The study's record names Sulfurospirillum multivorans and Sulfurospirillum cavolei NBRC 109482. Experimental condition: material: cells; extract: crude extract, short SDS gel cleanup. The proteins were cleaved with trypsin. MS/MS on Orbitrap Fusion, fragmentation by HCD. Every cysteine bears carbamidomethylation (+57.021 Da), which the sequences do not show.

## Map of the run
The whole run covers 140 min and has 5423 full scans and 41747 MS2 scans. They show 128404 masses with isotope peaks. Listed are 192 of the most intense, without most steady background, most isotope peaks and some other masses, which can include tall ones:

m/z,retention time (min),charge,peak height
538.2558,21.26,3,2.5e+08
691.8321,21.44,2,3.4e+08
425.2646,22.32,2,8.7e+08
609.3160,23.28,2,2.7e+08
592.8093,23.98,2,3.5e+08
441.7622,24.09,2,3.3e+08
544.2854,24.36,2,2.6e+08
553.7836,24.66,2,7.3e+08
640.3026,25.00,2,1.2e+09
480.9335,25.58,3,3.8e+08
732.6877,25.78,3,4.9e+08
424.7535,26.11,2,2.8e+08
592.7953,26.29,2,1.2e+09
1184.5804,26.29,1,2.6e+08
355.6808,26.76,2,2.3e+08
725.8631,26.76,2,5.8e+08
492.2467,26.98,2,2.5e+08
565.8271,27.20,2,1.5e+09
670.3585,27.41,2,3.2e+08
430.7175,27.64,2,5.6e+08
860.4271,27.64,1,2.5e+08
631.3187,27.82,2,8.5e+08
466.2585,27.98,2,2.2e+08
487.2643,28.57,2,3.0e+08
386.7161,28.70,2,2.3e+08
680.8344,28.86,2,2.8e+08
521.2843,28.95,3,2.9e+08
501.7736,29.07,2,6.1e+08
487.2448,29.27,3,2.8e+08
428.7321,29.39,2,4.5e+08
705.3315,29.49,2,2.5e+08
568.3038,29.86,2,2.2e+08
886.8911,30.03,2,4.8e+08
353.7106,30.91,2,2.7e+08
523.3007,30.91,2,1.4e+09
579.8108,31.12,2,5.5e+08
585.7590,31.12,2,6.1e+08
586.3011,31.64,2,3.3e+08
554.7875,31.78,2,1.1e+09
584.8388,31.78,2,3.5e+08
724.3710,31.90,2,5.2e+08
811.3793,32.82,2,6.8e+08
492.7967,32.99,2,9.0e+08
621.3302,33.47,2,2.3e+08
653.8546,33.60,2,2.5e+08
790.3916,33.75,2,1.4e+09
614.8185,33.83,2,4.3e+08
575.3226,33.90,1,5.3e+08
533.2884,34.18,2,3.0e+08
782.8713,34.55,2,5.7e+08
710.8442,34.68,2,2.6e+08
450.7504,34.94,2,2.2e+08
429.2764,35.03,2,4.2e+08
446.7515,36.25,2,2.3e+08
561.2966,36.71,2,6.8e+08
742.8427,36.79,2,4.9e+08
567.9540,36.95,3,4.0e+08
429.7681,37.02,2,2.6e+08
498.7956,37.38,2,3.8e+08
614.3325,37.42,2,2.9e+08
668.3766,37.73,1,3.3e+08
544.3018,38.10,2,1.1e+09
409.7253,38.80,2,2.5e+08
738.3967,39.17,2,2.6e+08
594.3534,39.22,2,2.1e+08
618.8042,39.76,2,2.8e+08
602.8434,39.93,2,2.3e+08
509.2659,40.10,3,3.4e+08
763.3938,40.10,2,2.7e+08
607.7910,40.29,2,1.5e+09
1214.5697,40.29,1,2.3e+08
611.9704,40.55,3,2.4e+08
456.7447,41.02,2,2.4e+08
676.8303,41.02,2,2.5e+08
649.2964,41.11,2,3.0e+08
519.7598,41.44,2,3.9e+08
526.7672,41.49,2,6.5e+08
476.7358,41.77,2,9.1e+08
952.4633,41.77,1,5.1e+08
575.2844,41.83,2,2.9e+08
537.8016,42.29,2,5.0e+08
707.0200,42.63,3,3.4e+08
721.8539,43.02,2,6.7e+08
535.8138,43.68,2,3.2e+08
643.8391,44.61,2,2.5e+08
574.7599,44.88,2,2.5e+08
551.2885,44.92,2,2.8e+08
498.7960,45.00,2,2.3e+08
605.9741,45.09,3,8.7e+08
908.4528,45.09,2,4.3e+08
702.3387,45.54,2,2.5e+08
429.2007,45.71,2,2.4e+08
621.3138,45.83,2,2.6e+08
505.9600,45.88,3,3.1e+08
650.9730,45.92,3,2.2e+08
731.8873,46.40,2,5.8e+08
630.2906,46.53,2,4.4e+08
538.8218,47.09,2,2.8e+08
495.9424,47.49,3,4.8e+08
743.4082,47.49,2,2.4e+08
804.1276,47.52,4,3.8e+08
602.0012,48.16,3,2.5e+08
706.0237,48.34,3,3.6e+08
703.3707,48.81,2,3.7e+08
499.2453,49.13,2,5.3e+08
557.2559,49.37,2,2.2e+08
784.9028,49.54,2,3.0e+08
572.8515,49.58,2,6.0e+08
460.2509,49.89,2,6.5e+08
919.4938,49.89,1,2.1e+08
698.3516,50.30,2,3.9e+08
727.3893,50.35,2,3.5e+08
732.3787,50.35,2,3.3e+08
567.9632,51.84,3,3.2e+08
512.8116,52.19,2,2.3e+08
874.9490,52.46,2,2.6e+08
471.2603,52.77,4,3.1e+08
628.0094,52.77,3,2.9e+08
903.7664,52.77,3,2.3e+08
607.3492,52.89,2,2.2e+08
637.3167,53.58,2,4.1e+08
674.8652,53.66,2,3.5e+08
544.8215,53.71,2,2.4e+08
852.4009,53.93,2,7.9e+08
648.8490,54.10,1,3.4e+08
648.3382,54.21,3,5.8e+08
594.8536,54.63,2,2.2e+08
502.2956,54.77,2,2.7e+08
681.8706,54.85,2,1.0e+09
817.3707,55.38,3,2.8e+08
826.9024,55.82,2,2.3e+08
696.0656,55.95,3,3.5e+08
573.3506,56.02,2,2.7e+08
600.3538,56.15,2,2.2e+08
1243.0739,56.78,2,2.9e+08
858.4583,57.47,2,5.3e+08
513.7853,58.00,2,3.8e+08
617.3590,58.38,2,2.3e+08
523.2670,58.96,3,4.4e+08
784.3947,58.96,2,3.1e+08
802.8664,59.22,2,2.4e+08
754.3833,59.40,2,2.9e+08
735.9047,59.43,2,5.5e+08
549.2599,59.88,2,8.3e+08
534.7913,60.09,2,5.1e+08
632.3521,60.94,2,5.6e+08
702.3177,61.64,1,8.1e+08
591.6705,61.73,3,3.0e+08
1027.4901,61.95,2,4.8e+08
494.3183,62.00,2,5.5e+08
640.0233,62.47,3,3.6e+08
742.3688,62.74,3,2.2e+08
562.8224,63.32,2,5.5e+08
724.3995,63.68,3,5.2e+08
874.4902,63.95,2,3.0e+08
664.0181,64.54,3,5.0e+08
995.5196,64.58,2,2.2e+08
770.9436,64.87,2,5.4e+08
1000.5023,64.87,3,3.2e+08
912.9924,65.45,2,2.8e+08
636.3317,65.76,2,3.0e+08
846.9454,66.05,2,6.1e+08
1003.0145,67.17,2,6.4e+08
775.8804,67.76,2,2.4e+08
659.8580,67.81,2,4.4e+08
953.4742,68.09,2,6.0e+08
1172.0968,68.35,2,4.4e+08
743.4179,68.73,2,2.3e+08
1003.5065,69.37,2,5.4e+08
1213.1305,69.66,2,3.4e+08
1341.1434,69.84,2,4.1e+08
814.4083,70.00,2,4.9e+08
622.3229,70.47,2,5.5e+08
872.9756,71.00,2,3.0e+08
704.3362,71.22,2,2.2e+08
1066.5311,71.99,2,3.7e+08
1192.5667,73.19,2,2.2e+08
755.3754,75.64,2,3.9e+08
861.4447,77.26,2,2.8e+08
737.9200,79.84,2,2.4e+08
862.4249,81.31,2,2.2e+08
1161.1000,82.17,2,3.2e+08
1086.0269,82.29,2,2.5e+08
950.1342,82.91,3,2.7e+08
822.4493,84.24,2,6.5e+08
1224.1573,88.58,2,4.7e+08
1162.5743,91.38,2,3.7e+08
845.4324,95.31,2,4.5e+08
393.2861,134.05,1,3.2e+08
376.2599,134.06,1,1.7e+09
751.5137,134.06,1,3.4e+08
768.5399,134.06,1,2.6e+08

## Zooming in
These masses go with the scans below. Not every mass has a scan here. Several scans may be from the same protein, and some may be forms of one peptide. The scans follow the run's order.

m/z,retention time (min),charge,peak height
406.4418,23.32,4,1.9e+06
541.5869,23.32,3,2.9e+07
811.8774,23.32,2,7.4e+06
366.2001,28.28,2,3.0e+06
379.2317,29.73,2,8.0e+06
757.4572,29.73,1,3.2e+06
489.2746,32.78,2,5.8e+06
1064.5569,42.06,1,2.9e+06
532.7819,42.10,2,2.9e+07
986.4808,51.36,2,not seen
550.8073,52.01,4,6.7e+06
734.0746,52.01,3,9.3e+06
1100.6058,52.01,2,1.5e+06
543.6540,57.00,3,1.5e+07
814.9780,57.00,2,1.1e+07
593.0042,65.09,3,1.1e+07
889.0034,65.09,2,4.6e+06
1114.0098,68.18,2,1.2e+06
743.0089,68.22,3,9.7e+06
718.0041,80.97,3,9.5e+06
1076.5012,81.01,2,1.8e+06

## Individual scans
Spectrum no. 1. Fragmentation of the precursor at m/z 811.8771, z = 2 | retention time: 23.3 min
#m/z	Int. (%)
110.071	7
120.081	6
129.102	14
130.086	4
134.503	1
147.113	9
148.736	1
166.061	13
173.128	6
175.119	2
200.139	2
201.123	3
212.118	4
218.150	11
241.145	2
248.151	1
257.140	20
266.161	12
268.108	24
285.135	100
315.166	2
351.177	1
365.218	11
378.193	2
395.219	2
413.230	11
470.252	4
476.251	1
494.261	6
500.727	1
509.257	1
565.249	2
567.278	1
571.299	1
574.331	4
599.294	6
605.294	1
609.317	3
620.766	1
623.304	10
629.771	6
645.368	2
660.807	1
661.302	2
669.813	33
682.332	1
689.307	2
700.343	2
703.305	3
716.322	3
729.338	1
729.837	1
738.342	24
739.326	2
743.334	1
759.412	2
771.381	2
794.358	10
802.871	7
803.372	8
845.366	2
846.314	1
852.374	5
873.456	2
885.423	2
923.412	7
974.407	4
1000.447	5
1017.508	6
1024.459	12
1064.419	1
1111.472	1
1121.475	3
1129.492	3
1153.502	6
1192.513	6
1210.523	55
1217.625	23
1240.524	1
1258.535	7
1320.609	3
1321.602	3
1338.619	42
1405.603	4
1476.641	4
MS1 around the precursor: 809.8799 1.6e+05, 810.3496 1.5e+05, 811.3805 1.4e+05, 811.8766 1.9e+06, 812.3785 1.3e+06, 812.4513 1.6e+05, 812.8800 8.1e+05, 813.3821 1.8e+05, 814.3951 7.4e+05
Possible peptides: {"FHKGETANDEEFAK": "secure, 99%"}
Peak assignments: 285.135 is b2; 1210.523 is y11; 1338.619 is y12; 669.813 is y12++; 257.140 is a2; 129.102 is y1-H2O; 266.161 is int. HK; 1024.459 is y9; 218.150 is y2; 413.230 is b3; 365.218 is y3; 623.304 is y5; 147.113 is y1; 803.372 is precursor-H2O++ 13C; 110.071 is Imm-H; 923.412 is y8; 802.871 is precursor-H2O++; 1258.535 is b11; 1192.513 is y11-H2O; 120.081 is Imm-F; 629.771 is b11++; 599.294 is b5; 494.261 is y4; 1153.502 is y10; 852.374 is y7; 1000.447 is b9; 470.252 is b4; 1405.603 is b12; 130.086 is y1-NH3; 1476.641 is b13; 703.305 is b12++; 1321.602 is y12-NH3; 1320.609 is y12-H2O; 1129.492 is b10; 201.123 is y2-NH3; 661.302 is y12-NH3++; 771.381 is b7; 700.343 is b6; 565.249 is b10++; 200.139 is y2-H2O; 885.423 is b8; 315.166 is int. KGE; 395.219 is b3-H2O; 476.251 is y4-H2O; 605.294 is y5-H2O; 660.807 is y12-H2O++; 729.837 is y13-H2O++ 13C; 682.332 is b6-H2O; 729.338 is y13-H2O++; 620.766 is b11-H2O++; 1240.524 is b11-H2O; 500.727 is b9++; 571.299 is a5; 1111.472 is b10-H2O

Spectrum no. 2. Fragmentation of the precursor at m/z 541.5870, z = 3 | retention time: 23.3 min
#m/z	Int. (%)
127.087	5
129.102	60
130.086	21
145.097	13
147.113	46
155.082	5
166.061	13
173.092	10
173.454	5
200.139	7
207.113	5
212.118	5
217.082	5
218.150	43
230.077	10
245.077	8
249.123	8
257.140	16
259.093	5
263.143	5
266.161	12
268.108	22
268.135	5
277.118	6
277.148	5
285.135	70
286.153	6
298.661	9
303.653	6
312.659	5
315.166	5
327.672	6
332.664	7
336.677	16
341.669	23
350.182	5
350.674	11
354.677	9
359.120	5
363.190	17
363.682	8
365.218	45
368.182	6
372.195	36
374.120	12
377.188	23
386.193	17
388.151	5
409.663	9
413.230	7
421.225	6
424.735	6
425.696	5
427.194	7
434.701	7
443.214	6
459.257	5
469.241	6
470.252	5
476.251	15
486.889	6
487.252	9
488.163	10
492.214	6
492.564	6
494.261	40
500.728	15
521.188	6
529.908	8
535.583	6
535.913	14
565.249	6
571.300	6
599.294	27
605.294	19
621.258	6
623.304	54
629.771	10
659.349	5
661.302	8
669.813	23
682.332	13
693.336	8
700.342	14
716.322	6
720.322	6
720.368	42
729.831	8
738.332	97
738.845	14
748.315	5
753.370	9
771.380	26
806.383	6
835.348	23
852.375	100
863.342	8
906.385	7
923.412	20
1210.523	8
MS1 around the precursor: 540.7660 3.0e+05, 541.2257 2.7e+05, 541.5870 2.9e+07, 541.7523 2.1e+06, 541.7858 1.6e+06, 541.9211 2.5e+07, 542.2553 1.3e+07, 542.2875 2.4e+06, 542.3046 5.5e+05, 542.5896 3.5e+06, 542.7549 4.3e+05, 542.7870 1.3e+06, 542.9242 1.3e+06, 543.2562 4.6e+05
The same neutral mass as scan 1, at another charge and at about the same time. Shared peaks include scan 1's y2, y3, y4, y5, y7, y8, y11 and y12++.
Possible peptides: {"FHKGETANDEEFAK": "secure, 99%"}
Peak assignments: 852.375 is y7; 738.332 is y6; 285.135 is b2; 129.102 is y1-H2O; 623.304 is y5; 147.113 is y1; 365.218 is y3; 218.150 is y2; 494.261 is y4; 599.294 is b5; 771.380 is b7; 835.348 is y7-NH3; 341.669 is b6-H2O++; 669.813 is y12++; 377.188 is b7-H2O++; 130.086 is y1-NH3; 923.412 is y8; 605.294 is y5-H2O; 386.193 is b7++; 257.140 is a2; 476.251 is y4-H2O; 500.728 is b9++; 535.913 is precursor-NH3+++; 700.342 is b6; 145.097 is int. TA-CO; 682.332 is b6-H2O; 374.120 is int. DEE; 266.161 is int. HK; 350.674 is b6++; 488.163 is int. NDEE; 629.771 is b11++; 173.092 is int. TA; 230.077 is int. ND; 753.370 is b7-H2O; 245.077 is int. DE; 1210.523 is y11; 661.302 is y12-NH3++; 249.123 is int. EF-CO; 413.230 is b3; 434.701 is b8-NH3++; 906.385 is y8-NH3; 200.139 is y2-H2O; 535.583 is precursor-H2O+++; 621.258 is b11-NH3++; 720.322 is y6-H2O; 277.118 is int. EF; 492.214 is b9-NH3++; 571.300 is a5; 492.564 is y13+++; 521.188 is int. DEEF; 565.249 is b10++; 443.214 is b8++; 155.082 is int. TA-H2O; 315.166 is int. KGE; 259.093 is int. EE; 217.082 is int. DE-CO; 470.252 is b4; 359.120 is int. NDE

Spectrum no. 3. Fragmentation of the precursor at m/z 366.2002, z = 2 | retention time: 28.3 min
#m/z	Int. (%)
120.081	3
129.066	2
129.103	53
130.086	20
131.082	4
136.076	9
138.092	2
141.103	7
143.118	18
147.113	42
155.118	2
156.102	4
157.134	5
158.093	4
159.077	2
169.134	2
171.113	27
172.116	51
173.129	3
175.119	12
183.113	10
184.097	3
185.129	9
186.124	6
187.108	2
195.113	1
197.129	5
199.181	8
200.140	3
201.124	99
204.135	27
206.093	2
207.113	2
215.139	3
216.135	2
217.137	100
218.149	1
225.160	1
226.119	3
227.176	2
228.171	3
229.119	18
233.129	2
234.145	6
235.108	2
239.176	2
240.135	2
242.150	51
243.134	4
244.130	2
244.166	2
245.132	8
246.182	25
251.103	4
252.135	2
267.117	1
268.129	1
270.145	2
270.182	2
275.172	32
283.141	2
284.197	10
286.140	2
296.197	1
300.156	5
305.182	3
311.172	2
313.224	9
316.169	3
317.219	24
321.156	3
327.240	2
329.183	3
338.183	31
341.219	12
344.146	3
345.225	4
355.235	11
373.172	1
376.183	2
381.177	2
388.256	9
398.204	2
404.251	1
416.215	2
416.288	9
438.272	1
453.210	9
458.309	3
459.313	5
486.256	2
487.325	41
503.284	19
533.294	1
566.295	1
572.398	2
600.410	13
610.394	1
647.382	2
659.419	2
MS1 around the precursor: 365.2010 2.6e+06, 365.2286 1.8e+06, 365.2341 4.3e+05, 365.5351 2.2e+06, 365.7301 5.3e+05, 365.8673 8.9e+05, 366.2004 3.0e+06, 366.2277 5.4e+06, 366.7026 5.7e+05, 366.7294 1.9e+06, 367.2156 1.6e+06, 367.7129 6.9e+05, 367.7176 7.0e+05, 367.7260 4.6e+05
Possible peptides: {"DLDIAGK": "favoured, 80%", "none of these": "outside chance, 20%"}
Peak assignments: 201.124 is a2; 129.103 is y1-H2O; 242.150 is int. IAG; 147.113 is y1; 275.172 is y3; 204.135 is y2; 130.086 is y1-NH3; 503.284 is y5; 229.119 is b2; 388.256 is y4; 186.124 is y2-H2O; 300.156 is int. DIA; 344.146 is b3; 486.256 is y5-NH3; 187.108 is y2-NH3
Apparently also in the isolation window: MIAVAVK (2+, m/z 366.23): 245.132 is b2; 246.182 is y2; 316.169 is b3; 317.219 is y3; 416.288 is y4; 487.325 is y5; 600.410 is y6

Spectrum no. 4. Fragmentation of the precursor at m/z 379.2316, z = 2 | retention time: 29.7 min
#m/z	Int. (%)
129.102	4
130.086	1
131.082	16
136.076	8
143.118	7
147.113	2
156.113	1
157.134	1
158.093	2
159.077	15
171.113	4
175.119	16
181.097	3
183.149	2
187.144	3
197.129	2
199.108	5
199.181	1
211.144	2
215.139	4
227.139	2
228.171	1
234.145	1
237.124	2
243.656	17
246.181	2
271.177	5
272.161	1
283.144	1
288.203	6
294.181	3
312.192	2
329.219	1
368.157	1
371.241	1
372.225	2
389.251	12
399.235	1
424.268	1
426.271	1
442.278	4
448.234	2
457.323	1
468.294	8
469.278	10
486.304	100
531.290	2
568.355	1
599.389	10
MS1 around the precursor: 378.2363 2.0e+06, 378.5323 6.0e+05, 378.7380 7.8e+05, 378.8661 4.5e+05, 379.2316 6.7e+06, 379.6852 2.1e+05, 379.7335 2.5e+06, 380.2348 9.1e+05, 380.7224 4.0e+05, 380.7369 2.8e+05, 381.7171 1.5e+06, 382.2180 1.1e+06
Possible peptides: {"SAIPTIR": "secure, 99%"}
Peak assignments: 486.304 is y4; 243.656 is y4++; 131.082 is a2; 175.119 is y1; 159.077 is b2; 389.251 is y3; 469.278 is y4-NH3; 599.389 is y5; 468.294 is y4-H2O; 288.203 is y2; 271.177 is y2-NH3; 199.108 is int. PT; 171.113 is int. PT-CO; 215.139 is int. TI; 181.097 is int. PT-H2O; 294.181 is int. IPT-H2O; 187.144 is int. TI-CO; 158.093 is y1-NH3; 372.225 is y3-NH3; 211.144 is int. IP; 197.129 is int. TI-H2O; 183.149 is int. IP-CO; 312.192 is int. IPT; 272.161 is b3; 371.241 is y3-H2O

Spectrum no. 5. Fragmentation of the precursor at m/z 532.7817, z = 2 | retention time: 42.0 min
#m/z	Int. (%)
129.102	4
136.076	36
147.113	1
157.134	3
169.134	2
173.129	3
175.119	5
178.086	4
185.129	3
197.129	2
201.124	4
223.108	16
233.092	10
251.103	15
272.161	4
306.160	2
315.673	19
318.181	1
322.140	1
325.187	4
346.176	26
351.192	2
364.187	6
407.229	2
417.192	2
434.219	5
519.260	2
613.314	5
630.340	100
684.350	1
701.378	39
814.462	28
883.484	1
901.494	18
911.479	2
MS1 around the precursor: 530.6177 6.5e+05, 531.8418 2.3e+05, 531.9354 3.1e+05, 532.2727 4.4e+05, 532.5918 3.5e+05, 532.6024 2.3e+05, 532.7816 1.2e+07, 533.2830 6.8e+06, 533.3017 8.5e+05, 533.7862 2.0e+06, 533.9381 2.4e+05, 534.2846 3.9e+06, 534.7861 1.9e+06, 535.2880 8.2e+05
Possible peptides: {"YSLAPVQMR": "secure, 99%"}
Peak assignments: 630.340 is y5; 701.378 is y6; 136.076 is Imm-Y; 814.462 is y7; 346.176 is b3-H2O; 315.673 is y5++; 901.494 is y8; 223.108 is a2; 251.103 is b2; 233.092 is b2-H2O; 364.187 is b3; 175.119 is y1; 434.219 is y3; 613.314 is y5-NH3; 201.124 is int. SL; 272.161 is int. SLA; 325.187 is int. PVQ; 173.129 is int. SL-CO; 157.134 is int. LA-CO; 185.129 is int. LA; 169.134 is int. PV-CO; 351.192 is y6++; 306.160 is y2; 417.192 is y3-NH3; 197.129 is int. PV; 883.484 is y8-H2O; 684.350 is y6-NH3

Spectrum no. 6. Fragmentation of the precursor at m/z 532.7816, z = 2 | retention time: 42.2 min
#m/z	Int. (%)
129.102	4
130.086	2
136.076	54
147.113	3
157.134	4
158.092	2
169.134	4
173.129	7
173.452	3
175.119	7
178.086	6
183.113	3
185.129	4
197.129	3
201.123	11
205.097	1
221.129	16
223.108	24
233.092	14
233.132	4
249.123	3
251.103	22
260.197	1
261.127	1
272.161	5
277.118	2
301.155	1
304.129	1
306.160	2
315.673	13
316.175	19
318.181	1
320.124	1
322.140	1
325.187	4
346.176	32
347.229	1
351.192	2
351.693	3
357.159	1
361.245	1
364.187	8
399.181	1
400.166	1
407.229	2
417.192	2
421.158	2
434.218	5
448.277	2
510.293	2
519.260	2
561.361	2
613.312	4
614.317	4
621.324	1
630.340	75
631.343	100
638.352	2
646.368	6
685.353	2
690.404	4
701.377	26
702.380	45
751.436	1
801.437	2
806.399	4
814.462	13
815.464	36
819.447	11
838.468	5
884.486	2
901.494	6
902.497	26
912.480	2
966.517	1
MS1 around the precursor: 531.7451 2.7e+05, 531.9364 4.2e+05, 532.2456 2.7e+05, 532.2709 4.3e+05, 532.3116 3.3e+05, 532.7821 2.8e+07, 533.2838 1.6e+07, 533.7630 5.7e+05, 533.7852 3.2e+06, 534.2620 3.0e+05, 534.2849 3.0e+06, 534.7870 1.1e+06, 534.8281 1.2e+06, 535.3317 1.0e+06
The same precursor as scan 5 and at about the same time. Shared peaks include that scan's y2, y3, y5, y5++, y6, y6++, y7 and y8.
Possible peptides: {"YSLAPVQMR": "secure, 99%"}
Peak assignments: 631.343 is b6; 630.340 is y5; 136.076 is Imm-Y; 346.176 is b3-H2O; 701.377 is y6; 223.108 is a2; 251.103 is b2; 233.092 is b2-H2O; 315.673 is y5++; 814.462 is y7; 201.123 is int. SL; 364.187 is b3; 175.119 is y1; 173.129 is int. SL-CO; 901.494 is y8; 272.161 is int. SLA; 434.218 is y3; 169.134 is int. PV-CO; 325.187 is int. PVQ; 157.134 is int. LA-CO; 185.129 is int. LA; 613.312 is y5-NH3; 183.113 is int. SL-H2O; 197.129 is int. PV; 306.160 is y2; 417.192 is y3-NH3; 351.192 is y6++; 158.092 is y1-NH3

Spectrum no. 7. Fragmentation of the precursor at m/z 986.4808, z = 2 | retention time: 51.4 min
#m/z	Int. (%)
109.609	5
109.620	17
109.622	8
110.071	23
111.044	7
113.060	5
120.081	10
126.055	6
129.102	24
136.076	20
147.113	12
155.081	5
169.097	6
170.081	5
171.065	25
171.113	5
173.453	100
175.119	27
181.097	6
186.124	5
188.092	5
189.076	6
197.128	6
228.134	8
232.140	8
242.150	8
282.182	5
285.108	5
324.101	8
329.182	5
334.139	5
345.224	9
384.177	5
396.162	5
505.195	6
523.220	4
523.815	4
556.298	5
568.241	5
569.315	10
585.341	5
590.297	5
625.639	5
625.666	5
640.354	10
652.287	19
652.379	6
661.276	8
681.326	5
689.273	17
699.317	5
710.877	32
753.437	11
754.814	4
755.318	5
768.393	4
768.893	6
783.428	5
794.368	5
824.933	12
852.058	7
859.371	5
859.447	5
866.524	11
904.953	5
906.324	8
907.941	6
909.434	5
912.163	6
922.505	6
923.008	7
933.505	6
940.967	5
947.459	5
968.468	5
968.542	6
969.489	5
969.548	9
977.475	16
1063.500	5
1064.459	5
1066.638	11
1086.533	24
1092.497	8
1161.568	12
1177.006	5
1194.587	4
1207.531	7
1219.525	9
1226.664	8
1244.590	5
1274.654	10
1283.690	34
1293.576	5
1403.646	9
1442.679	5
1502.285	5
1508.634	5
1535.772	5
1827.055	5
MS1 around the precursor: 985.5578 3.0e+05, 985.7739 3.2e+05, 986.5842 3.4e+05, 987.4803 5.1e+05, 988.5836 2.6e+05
Possible peptides: {"YCLDHGCSIILASHLGR": "secure, 99%"}
Peak assignments: 1283.690 is y12; 710.877 is y13++; 175.119 is y1; 110.071 is Imm-H; 136.076 is Imm-Y; 689.273 is b5; 977.475 is precursor-H2O++; 824.933 is y15++; 866.524 is y8; 753.437 is y7; 1066.638 is y10; 640.354 is y6; 569.315 is y5; 1219.525 is b10; 345.224 is y3; 1403.646 is b12; 324.101 is b2; 906.324 is b7; 232.140 is y2; 1226.664 is y11; 661.276 is a5; 768.893 is y14++ 13C; 1535.772 is y14; 904.953 is y16++; 768.393 is y14++

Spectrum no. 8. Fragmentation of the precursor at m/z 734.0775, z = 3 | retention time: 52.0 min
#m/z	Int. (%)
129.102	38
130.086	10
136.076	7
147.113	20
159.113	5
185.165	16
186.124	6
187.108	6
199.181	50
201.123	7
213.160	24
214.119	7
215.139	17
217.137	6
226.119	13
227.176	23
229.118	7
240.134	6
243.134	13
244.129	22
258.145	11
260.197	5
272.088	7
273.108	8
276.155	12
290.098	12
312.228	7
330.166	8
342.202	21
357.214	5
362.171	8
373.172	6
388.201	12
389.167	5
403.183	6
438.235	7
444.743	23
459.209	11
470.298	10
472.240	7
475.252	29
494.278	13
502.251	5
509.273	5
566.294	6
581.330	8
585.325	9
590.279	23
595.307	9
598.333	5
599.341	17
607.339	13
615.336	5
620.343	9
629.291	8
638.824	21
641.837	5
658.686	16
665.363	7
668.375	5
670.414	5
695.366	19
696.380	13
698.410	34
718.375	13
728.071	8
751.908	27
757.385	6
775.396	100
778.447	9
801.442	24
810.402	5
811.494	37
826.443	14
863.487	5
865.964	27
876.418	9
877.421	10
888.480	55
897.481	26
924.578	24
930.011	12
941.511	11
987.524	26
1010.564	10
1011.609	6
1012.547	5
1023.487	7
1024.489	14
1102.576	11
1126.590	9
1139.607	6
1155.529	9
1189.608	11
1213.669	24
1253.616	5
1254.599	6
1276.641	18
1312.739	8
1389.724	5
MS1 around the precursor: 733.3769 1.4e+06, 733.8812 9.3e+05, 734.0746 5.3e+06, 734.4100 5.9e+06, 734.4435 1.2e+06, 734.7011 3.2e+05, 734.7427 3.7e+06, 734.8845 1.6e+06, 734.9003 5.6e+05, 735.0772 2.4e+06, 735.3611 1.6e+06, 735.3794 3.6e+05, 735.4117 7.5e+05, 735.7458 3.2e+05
Possible peptides: {"LLDKEVLLSSDVIGKDAQEK": "secure, 99%"}
Peak assignments: 775.396 is y7; 888.480 is y8; 199.181 is a2; 129.102 is y1-H2O; 811.494 is b7; 698.410 is b6; 475.252 is y4; 865.964 is y16++; 751.908 is y14++; 987.524 is y18++; 924.578 is b8; 801.442 is y15++; 1213.669 is b11; 213.160 is int. VL; 227.176 is b2; 444.743 is y8++; 590.279 is y5; 244.129 is int. DK; 638.824 is y12++; 342.202 is b3; 147.113 is y1; 695.366 is y13++; 1276.641 is y12; 599.341 is b5; 185.165 is int. VL-CO; 658.686 is y18+++; 718.375 is y6; 696.380 is y19+++; 494.278 is y9++; 607.339 is b11++; 290.098 is int. SSD; 276.155 is y2; 930.011 is y17++; 388.201 is y7++; 258.145 is y2-H2O; 1189.608 is y11; 1102.576 is y10; 470.298 is b4; 130.086 is y1-NH3; 595.307 is y11++; 620.343 is y17+++; 1312.739 is b12; 728.071 is precursor-H2O+++; 581.330 is b5-H2O; 201.123 is int. LS; 229.118 is int. LD; 272.088 is int. SSD-H2O; 472.240 is int. DKEV; 403.183 is int. LSSD; 373.172 is int. DKE; 186.124 is int. GK; 757.385 is y7-H2O; 1011.609 is b9; 670.414 is a6; 1389.724 is y13; 389.167 is int. SSDV; 357.214 is int. LDK; 598.333 is b11-H2O++; 863.487 is b16++

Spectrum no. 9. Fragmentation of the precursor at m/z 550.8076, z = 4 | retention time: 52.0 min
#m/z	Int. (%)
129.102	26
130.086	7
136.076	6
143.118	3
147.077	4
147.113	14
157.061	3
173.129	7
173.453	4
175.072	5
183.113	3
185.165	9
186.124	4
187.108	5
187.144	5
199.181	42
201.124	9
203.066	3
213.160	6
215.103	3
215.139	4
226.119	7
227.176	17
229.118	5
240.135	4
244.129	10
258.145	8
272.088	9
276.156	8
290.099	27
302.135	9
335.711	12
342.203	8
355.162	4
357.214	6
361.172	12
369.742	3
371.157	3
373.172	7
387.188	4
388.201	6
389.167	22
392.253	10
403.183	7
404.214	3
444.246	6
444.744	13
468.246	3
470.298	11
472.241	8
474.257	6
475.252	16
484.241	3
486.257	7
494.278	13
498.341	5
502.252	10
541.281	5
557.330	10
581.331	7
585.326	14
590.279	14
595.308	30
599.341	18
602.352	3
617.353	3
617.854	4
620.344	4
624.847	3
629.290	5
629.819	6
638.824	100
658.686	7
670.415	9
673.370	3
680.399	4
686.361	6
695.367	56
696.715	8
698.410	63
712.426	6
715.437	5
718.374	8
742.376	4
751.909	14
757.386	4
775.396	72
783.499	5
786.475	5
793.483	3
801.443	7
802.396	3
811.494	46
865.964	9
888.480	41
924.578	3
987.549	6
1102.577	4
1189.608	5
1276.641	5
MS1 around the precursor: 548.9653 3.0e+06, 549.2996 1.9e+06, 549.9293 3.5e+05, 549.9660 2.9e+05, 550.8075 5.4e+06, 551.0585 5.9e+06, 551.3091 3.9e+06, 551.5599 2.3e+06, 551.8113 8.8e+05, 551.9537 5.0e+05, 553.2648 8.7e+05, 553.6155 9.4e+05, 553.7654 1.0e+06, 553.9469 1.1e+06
The same neutral mass as scan 8, at another charge and at about the same time. Recurring here: scan 8's y12, y12++, y13++, y14++, y15++, y16++, y17+++ and y18+++.
Possible peptides: {"LLDKEVLLSSDVIGKDAQEK": "secure, 99%"}
Peak assignments: 638.824 is y12++; 775.396 is y7; 698.410 is b6; 695.367 is y13++; 811.494 is b7; 199.181 is a2; 888.480 is y8; 595.308 is y11++; 290.099 is int. SSD; 129.102 is y1-H2O; 389.167 is int. SSDV; 599.341 is b5; 227.176 is b2; 475.252 is y4; 590.279 is y5; 751.909 is y14++; 147.113 is y1; 494.278 is y9++; 444.744 is y8++; 470.298 is b4; 244.129 is int. DK; 272.088 is int. SSD-H2O; 201.124 is int. LS; 185.165 is int. VL-CO; 670.415 is a6; 865.964 is y16++; 302.135 is int. SDV; 342.203 is b3; 718.374 is y6; 276.156 is y2; 258.145 is y2-H2O; 472.241 is int. DKEV; 403.183 is int. LSSD; 581.331 is b5-H2O; 658.686 is y18+++; 373.172 is int. DKE; 801.443 is y15++; 486.257 is int. LDKE; 130.086 is y1-NH3; 173.129 is int. LS-CO; 686.361 is y13-H2O++; 987.549 is y9; 213.160 is int. VL; 357.214 is int. LDK; 388.201 is y7++; 629.819 is y12-H2O++; 187.108 is int. DV-CO; 175.072 is int. SS; 229.118 is int. LD; 1276.641 is y12; 1189.608 is y11; 783.499 is a7; 1102.577 is y10; 387.188 is y3-NH3; 620.344 is y17+++; 147.077 is int. SS-CO; 355.162 is int. DKE-H2O; 757.386 is y7-H2O; 186.124 is int. GK; 680.399 is b6-H2O; 215.103 is int. DV; 157.061 is int. SS-H2O; 203.066 is int. SD; 924.578 is b8; 793.483 is b7-H2O; 404.214 is y3; 183.113 is int. LS-H2O

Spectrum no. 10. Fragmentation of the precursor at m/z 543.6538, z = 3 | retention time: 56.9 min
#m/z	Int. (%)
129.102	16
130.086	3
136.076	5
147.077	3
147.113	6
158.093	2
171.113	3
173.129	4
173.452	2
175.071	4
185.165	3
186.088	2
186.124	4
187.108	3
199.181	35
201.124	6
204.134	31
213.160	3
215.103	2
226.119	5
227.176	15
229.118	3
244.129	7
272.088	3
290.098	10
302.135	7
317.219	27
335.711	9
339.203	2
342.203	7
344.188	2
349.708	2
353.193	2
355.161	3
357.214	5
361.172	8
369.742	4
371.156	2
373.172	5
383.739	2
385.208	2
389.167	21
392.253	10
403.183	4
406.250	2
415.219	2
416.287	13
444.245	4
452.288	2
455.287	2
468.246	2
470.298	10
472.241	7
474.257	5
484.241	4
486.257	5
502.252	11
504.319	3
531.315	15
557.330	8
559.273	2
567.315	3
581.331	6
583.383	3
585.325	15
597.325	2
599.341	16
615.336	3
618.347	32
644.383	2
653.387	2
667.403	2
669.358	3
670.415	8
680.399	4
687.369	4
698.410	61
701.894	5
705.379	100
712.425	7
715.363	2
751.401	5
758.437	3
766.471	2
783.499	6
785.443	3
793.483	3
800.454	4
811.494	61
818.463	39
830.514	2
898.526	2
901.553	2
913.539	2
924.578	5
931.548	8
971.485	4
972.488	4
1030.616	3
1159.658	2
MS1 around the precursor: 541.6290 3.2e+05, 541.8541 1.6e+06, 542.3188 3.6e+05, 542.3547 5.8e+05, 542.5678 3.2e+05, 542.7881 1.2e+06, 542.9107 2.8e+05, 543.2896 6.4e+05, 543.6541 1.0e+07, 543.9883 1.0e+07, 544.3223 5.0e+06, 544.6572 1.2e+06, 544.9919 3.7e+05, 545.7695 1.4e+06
Compared with scan 9, this peptide measures about 571.26 Da lighter. The peaks in common include scan 9's b2, b3, b4, b5, b6, b7, b8 and y1. Moved by the same mass: scan 9's y7 to 204.134 (y2 here), y8 to 317.219 (y3 here), y9 to 416.287 (y4 here), y10 to 531.315 (y5 here), y11 to 618.347 (y6 here).
Possible peptides: {"LLDKEVLLSSDVIGK": "secure, 99%"}
Peak assignments: 705.379 is y7; 811.494 is b7; 698.410 is b6; 818.463 is y8; 199.181 is a2; 618.347 is y6; 204.134 is y2; 317.219 is y3; 389.167 is int. SSDV; 129.102 is y1-H2O; 599.341 is b5; 531.315 is y5; 227.176 is b2; 416.287 is y4; 290.098 is int. SSD; 470.298 is b4; 670.415 is a6; 931.548 is y9; 472.241 is int. DKEV; 342.203 is b3; 244.129 is int. DK; 302.135 is int. SDV; 147.113 is y1; 581.331 is b5-H2O; 783.499 is a7; 201.124 is int. LS; 924.578 is b8; 486.257 is int. LDKE; 701.894 is y13++; 373.172 is int. DKE; 357.214 is int. LDK; 687.369 is y7-H2O; 186.124 is y2-H2O; 800.454 is y8-H2O; 173.129 is int. LS-CO; 680.399 is b6-H2O; 175.071 is int. SS; 403.183 is int. LSSD; 1030.616 is y10; 187.108 is y2-NH3; 185.165 is int. VL-CO; 130.086 is y1-NH3; 793.483 is b7-H2O; 758.437 is y14++; 147.077 is int. SS-CO; 213.160 is int. VL; 171.113 is int. IG; 229.118 is int. LD; 272.088 is int. SSD-H2O; 355.161 is int. DKE-H2O; 455.287 is int. EVLL; 1159.658 is y11; 353.193 is y7++; 344.188 is y7-H2O++; 406.250 is b7++; 452.288 is b4-H2O; 215.103 is int. DV; 913.539 is y9-H2O; 385.208 is int. DVIG; 349.708 is b6++; 644.383 is y12++; 415.219 is int. SDVI

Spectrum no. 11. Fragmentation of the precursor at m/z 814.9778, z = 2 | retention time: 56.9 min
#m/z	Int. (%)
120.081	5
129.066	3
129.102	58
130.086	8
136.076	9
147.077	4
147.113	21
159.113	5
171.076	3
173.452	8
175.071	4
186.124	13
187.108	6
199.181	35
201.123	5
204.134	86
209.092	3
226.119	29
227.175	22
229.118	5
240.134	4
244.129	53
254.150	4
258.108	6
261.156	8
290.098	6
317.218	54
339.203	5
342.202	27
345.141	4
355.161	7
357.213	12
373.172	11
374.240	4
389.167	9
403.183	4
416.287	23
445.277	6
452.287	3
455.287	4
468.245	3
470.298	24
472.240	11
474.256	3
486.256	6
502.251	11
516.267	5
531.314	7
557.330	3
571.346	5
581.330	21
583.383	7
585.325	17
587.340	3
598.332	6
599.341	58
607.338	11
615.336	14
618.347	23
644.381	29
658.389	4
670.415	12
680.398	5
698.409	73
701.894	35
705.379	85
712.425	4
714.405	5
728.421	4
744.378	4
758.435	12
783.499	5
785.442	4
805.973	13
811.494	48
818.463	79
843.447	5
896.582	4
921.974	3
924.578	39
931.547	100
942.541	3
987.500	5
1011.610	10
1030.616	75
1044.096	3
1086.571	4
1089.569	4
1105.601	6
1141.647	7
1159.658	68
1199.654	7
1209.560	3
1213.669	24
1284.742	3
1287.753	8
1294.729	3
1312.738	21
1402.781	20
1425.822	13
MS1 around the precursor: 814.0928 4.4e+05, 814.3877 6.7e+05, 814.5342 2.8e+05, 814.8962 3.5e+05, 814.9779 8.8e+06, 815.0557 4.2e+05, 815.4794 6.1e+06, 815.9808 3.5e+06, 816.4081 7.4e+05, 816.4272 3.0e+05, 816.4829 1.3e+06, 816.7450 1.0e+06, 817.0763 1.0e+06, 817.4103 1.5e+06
The same neutral mass as scan 10, at another charge and at about the same time. Recurring here: scan 10's y7, y8, y9, y10, y11, y12++, y13++ and y14++.
Possible peptides: {"LLDKEVLLSSDVIGK": "secure, 99%"}
Peak assignments: 931.547 is y9; 204.134 is y2; 705.379 is y7; 818.463 is y8; 1030.616 is y10; 698.409 is b6; 1159.658 is y11; 599.341 is b5; 129.102 is y1-H2O; 317.218 is y3; 244.129 is int. DK; 811.494 is b7; 924.578 is b8; 701.894 is y13++; 199.181 is a2; 644.381 is y12++; 342.202 is b3; 1213.669 is b11; 470.298 is b4; 416.287 is y4; 618.347 is y6; 227.175 is b2; 1312.738 is b12; 147.113 is y1; 581.330 is b5-H2O; 1402.781 is y13; 805.973 is precursor-H2O++; 1425.822 is b13; 186.124 is y2-H2O; 357.213 is int. LDK; 758.435 is y14++; 670.415 is a6; 607.338 is b11++; 472.240 is int. DKEV; 373.172 is int. DKE; 1011.610 is b9; 389.167 is int. SSDV; 130.086 is y1-NH3; 1287.753 is y12; 531.314 is y5; 355.161 is int. DKE-H2O; 1141.647 is y11-H2O; 598.332 is b11-H2O++; 486.256 is int. LDKE; 290.098 is int. SSD; 187.108 is y2-NH3; 571.346 is a5; 680.398 is b6-H2O; 201.123 is int. LS; 783.499 is a7; 229.118 is int. LD; 455.287 is int. EVLL; 175.071 is int. SS; 403.183 is int. LSSD; 896.582 is a8; 147.077 is int. SS-CO; 452.287 is b4-H2O; 1294.729 is b12-H2O; 1284.742 is a12

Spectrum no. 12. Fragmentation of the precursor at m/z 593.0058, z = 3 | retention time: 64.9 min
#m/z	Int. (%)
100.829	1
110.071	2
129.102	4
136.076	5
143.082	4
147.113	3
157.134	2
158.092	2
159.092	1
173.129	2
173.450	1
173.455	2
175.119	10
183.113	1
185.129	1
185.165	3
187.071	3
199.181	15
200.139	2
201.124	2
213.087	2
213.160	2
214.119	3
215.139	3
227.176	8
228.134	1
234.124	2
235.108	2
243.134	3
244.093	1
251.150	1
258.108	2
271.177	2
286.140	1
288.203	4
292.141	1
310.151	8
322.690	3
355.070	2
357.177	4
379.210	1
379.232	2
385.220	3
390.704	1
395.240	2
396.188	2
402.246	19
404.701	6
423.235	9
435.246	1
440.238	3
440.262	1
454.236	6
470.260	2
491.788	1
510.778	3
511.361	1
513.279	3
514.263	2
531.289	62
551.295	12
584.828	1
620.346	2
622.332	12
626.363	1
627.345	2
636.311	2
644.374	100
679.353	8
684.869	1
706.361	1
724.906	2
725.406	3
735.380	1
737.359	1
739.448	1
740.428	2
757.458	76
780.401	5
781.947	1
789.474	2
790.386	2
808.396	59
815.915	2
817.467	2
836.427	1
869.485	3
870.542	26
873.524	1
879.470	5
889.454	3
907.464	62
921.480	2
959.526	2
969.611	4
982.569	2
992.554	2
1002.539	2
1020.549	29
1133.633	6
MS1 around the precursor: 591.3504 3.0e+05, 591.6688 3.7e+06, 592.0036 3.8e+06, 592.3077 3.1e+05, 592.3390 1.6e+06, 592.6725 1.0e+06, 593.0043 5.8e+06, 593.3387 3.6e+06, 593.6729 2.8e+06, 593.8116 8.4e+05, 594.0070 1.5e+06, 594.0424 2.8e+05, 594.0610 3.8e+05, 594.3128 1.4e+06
Possible peptides: {"ATHLQAGEVLLLENLR": "secure, 99%"}
Peak assignments: 644.374 is y5; 757.458 is y6; 531.289 is y4; 907.464 is b9; 808.396 is b8; 1020.549 is b10; 870.542 is y7; 402.246 is y3; 199.181 is int. LL-CO; 551.295 is b5; 622.332 is b6; 175.119 is y1; 423.235 is b4; 679.353 is b7; 310.151 is b3; 227.176 is int. LL; 454.236 is b9++; 404.701 is b8++; 1133.633 is b11; 780.401 is a8; 879.470 is a9; 357.177 is int. LEN; 288.203 is y2; 969.611 is y8; 187.071 is int. GE; 513.279 is y4-H2O; 385.220 is y3-NH3; 889.454 is b9-H2O; 243.134 is int. LE; 510.778 is b10++; 215.139 is int. LE-CO; 185.165 is int. VL-CO; 322.690 is y5++; 213.160 is int. VL; 379.232 is y6++; 200.139 is int. NL-CO; 258.108 is int. AGE; 271.177 is y2-NH3; 514.263 is y4-NH3; 627.345 is y5-NH3; 395.240 is a4; 110.071 is Imm-H; 790.386 is b8-H2O; 740.428 is y6-NH3; 1002.539 is b10-H2O; 396.188 is b8-NH3++; 470.260 is int. LLEN; 992.554 is a10; 158.092 is y1-NH3; 228.134 is int. NL; 244.093 is int. EN; 286.140 is int. GEV; 292.141 is b3-H2O; 251.150 is int. HL; 739.448 is y6-H2O; 626.363 is y5-H2O; 379.210 is int. HLQ

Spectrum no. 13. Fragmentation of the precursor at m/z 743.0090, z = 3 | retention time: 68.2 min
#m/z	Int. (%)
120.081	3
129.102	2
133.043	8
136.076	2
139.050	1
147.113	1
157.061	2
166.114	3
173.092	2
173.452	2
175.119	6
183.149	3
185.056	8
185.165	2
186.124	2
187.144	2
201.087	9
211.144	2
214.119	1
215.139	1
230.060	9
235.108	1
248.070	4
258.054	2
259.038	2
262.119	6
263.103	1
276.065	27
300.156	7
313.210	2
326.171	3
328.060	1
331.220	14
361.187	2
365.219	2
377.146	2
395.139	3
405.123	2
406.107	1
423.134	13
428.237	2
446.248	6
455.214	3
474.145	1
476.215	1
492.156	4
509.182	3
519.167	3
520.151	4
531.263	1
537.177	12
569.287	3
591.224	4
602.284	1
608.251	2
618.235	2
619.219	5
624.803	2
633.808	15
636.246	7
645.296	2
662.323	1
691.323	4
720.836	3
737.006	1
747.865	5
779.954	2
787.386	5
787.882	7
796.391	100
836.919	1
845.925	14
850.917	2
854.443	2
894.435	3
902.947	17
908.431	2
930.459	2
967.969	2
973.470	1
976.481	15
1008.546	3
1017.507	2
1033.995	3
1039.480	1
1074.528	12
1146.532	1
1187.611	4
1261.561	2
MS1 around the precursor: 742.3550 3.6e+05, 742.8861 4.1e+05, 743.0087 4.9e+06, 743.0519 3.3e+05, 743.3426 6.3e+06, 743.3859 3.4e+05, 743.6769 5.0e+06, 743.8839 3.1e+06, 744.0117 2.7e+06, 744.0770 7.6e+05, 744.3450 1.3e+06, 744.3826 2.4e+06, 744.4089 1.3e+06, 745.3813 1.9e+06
Possible peptides: {"CDFNVPLDEFTNITDDRR": "secure, 99%"}
Peak assignments: 796.391 is y13++; 276.065 is b2; 902.947 is y15++; 633.808 is y10++; 976.481 is y16++; 331.220 is y2; 845.925 is y14++; 423.134 is b3; 537.177 is b4; 133.043 is a1; 636.246 is b5; 787.882 is y13-NH3++; 175.119 is y1; 446.248 is y3; 262.119 is int. FN; 747.865 is y12++; 619.219 is b5-NH3; 787.386 is y13-H2O++; 691.323 is y11++; 520.151 is b4-NH3; 248.070 is a2; 326.171 is int. PLD; 120.081 is Imm-F; 894.435 is y15-NH3++; 569.287 is y9++; 1033.995 is y17++; 395.139 is a3; 509.182 is a4; 455.214 is int. PLDE; 183.149 is int. PL-CO; 519.167 is b4-H2O; 166.114 is y2++; 967.969 is y16-NH3++; 608.251 is a5; 377.146 is int. DFN; 187.144 is int. IT-CO; 624.803 is y10-H2O++; 428.237 is y3-H2O; 186.124 is int. NV-CO; 211.144 is int. PL; 361.187 is int. FNV; 405.123 is b3-H2O; 645.296 is y5-NH3; 258.054 is b2-H2O; 618.235 is b5-H2O; 313.210 is y2-H2O; 476.215 is int. DFNV; 836.919 is y14-H2O++; 602.284 is int. PLDEF; 737.006 is precursor-H2O+++; 214.119 is int. NV; 215.139 is int. IT; 235.108 is int. DF-CO; 263.103 is int. DF; 662.323 is y5; 973.470 is y8-NH3

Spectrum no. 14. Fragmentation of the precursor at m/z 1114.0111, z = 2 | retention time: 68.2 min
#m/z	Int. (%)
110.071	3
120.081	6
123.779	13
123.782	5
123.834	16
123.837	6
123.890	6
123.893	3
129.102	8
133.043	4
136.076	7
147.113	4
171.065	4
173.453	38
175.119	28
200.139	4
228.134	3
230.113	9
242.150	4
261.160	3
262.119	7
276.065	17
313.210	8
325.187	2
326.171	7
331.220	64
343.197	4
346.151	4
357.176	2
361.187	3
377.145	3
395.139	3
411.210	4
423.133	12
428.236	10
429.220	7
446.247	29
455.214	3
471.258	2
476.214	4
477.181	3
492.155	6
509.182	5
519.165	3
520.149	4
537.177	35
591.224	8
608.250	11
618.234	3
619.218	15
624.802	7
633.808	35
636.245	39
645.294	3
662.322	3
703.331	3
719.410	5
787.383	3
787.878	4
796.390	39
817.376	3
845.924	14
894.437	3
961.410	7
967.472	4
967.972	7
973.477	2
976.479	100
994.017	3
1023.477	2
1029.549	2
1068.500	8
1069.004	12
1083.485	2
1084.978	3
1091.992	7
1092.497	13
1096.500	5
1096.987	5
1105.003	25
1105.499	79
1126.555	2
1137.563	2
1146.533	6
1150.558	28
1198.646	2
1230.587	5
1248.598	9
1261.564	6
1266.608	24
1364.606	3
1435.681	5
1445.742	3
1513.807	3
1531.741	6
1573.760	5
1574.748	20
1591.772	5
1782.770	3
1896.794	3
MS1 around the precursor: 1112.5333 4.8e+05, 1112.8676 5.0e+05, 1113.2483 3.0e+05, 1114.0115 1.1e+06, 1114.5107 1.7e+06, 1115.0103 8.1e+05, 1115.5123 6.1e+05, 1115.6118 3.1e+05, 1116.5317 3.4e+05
Same neutral mass as scan 13, in a different charge state and at about the same time. Shared peaks include that scan's y1, y2, y3, y5, y10++, y13++, y14++ and y16++.
Possible peptides: {"CDFNVPLDEFTNITDDRR": "secure, 99%"}
Peak assignments: 976.479 is y16++; 1105.499 is precursor-NH3++; 331.220 is y2; 636.245 is b5; 796.390 is y13++; 537.177 is b4; 633.808 is y10++; 446.247 is y3; 175.119 is y1; 1105.003 is precursor-H2O++; 1266.608 is y10; 1574.748 is y13-NH3; 276.065 is b2; 619.218 is b5-NH3; 845.924 is y14++; 423.133 is b3; 608.250 is a5; 428.236 is y3-H2O; 1248.598 is y10-H2O; 313.210 is y2-H2O; 262.119 is int. FN; 326.171 is int. PLD; 967.972 is y16-NH3++; 961.410 is b8; 624.802 is y10-H2O++; 429.220 is y3-NH3; 120.081 is Imm-F; 509.182 is a4; 1573.760 is y13-H2O; 1591.772 is y13; 476.214 is int. DFNV; 133.043 is a1; 967.472 is y16-H2O++; 200.139 is int. NI-CO; 787.878 is y13-NH3++; 520.149 is b4-NH3; 228.134 is int. NI; 1896.794 is b16; 395.139 is a3; 703.331 is int. PLDEFT; 377.145 is int. DFN; 645.294 is y5-NH3; 662.322 is y5; 618.234 is b5-H2O; 787.383 is y13-H2O++; 361.187 is int. FNV; 1364.606 is y11-NH3; 894.437 is y15-NH3++; 455.214 is int. PLDE; 519.165 is b4-H2O; 973.477 is y8-NH3; 1137.563 is y9

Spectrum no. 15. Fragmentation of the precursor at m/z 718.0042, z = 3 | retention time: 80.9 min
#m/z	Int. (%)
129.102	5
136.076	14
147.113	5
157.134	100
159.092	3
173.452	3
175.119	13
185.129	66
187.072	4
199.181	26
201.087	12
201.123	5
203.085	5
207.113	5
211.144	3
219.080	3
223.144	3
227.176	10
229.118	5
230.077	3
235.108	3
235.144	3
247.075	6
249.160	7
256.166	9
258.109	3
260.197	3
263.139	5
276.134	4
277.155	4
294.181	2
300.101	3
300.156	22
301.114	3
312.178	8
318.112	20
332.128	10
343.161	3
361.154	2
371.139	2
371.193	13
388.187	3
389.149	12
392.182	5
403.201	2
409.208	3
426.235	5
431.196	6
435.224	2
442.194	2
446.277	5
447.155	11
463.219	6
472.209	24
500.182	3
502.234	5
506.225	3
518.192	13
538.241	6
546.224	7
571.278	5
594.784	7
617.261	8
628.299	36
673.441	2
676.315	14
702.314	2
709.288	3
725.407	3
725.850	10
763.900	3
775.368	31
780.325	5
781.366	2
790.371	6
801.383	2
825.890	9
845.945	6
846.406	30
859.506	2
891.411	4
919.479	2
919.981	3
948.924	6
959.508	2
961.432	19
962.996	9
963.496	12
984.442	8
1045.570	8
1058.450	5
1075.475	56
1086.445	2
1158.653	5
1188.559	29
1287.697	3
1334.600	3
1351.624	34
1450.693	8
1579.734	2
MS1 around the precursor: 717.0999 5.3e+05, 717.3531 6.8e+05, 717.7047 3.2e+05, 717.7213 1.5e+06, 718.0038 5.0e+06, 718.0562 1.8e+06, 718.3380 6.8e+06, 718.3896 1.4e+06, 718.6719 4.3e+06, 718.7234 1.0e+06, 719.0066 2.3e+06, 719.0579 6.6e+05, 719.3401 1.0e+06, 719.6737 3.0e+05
Possible peptides: {"ALADMAEVYINDAFGVCHR": "secure, 99%"}
Peak assignments: 157.134 is a2; 185.129 is b2; 1075.475 is y9; 628.299 is y5; 1351.624 is y11; 775.368 is y6; 846.406 is y7; 1188.559 is y10; 472.209 is y3; 300.156 is int. LAD; 318.112 is int. ADM; 961.432 is y8; 136.076 is Imm-Y; 676.315 is y11++; 175.119 is y1; 371.193 is b4; 389.149 is int. ADMA; 201.087 is int. AE; 447.155 is int. DMAE; 332.128 is int. MAE; 725.850 is y12++; 256.166 is b3; 825.890 is y14++; 984.442 is y17++; 1450.693 is y12; 312.178 is y2; 249.160 is int. YI-CO; 594.784 is y10++; 790.371 is y13++; 247.075 is int. DM; 538.241 is y9++; 948.924 is y16++; 431.196 is int. LADM; 463.219 is int. AEVY; 263.139 is int. VY; 201.123 is int. EV-CO; 203.085 is int. MA; 571.278 is y4; 229.118 is int. EV; 1058.450 is y9-NH3; 392.182 is int. EVY; 502.234 is b5; 891.411 is y15++; 277.155 is int. YI; 187.072 is int. AD; 276.134 is int. AFG; 506.225 is int. YIND; 343.161 is int. IND; 219.080 is int. DM-CO; 1334.600 is y11-NH3; 235.144 is int. VY-CO; 388.187 is y6++; 230.077 is int. ND; 301.114 is int. NDA; 781.366 is y13-H2O++; 1579.734 is y13; 702.314 is b7; 801.383 is b8
Apparently also in the isolation window: LLSFFQQELGEADKVWIK (3+, m/z 717.72): 147.113 is y1; 227.176 is b2; 260.197 is y2; 446.277 is y3; 673.441 is y5; 859.506 is y7; 1045.570 is y9; 1158.653 is y10; 1287.697 is y11

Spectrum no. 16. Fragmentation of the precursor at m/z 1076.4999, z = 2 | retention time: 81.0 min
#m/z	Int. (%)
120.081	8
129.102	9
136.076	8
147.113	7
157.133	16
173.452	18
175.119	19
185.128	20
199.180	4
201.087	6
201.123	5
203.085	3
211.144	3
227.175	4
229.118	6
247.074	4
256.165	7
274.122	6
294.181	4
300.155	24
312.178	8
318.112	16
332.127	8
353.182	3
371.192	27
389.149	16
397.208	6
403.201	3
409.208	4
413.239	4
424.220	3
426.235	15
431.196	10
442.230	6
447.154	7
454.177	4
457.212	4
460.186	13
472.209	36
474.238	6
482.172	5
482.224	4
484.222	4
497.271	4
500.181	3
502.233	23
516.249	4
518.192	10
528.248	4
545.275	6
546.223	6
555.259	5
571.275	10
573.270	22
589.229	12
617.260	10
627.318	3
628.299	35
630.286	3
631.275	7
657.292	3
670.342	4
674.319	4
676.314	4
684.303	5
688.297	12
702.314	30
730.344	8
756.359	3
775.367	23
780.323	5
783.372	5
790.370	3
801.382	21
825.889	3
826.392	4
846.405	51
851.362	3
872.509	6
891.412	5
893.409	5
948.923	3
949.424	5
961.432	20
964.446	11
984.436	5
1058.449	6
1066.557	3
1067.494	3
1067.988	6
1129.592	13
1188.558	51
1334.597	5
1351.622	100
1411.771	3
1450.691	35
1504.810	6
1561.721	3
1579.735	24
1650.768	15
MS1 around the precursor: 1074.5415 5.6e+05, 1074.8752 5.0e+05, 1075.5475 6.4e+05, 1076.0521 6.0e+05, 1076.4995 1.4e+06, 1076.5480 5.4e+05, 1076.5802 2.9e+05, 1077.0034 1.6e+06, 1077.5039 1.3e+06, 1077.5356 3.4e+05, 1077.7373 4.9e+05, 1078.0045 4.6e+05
Same neutral mass as scan 15, in a different charge state and at about the same time. The peaks in common include that scan's y11++, y12, y13, y13++, y14++, y15++, y16++ and y17++.
Possible peptides: {"ALADMAEVYINDAFGVCHR": "secure, 99%"}
Peak assignments: 1351.622 is y11; 1188.558 is y10; 846.405 is y7; 472.209 is y3; 1450.691 is y12; 628.299 is y5; 702.314 is b7; 371.192 is b4; 1579.735 is y13; 300.155 is int. LAD; 502.233 is b5; 775.367 is y6; 573.270 is b6; 801.382 is b8; 185.128 is b2; 961.432 is y8; 175.119 is y1; 389.149 is int. ADMA; 157.133 is a2; 318.112 is int. ADM; 1650.768 is y14; 964.446 is b9; 431.196 is int. LADM; 571.275 is y4; 120.081 is Imm-F; 136.076 is Imm-Y; 312.178 is y2; 332.127 is int. MAE; 447.154 is int. DMAE; 256.165 is b3; 201.087 is int. AE; 1067.988 is precursor-NH3++; 474.238 is a5; 545.275 is a6; 229.118 is int. EV; 1058.449 is y9-NH3; 684.303 is b7-H2O; 1334.597 is y11-NH3; 891.412 is y15++; 949.424 is y16++ 13C; 555.259 is b6-H2O; 783.372 is b8-H2O; 201.123 is int. EV-CO; 984.436 is y17++; 484.222 is b5-H2O; 674.319 is a7; 676.314 is y11++; 247.074 is int. DM; 826.392 is y14++ 13C; 203.085 is int. MA; 1561.721 is y13-H2O; 353.182 is b4-H2O; 825.889 is y14++; 948.923 is y16++; 1067.494 is precursor-H2O++; 790.370 is y13++

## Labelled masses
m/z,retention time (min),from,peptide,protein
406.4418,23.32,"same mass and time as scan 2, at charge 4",FHKGETANDEEFAK,pgk
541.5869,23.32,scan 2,FHKGETANDEEFAK,pgk
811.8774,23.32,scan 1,FHKGETANDEEFAK,pgk
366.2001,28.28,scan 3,DLDIAGK (uncertain),"pgk, if the peptide is right"
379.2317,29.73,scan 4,SAIPTIR,pgk
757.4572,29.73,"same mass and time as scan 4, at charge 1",SAIPTIR,pgk
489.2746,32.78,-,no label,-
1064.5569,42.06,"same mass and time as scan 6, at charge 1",YSLAPVQMR,pgk
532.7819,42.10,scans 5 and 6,YSLAPVQMR,pgk
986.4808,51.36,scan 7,YCLDHGCSIILASHLGR,pgk
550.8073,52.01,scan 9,LLDKEVLLSSDVIGKDAQEK,pgk
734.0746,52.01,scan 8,LLDKEVLLSSDVIGKDAQEK,pgk
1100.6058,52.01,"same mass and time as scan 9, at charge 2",LLDKEVLLSSDVIGKDAQEK,pgk
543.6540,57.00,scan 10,LLDKEVLLSSDVIGK,pgk
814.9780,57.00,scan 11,LLDKEVLLSSDVIGK,pgk
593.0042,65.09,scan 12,ATHLQAGEVLLLENLR,pgk
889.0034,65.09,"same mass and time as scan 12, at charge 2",ATHLQAGEVLLLENLR,pgk
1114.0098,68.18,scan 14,CDFNVPLDEFTNITDDRR,pgk
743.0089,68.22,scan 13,CDFNVPLDEFTNITDDRR,pgk
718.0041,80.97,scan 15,ALADMAEVYINDAFGVCHR,pgk
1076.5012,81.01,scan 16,ALADMAEVYINDAFGVCHR,pgk

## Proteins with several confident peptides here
- Scans 1, 2, 4, 5, 6, 7, 8, 9, 10, 11, 12, 13, 14, 15 and 16: 9 peptides of Phosphoglycerate kinase (pgk, A0AA86DXC1). These scans cover residues 19-36, 39-62, 71-79 and 83-151 of its 399 residues. Scan 3 may belong here too.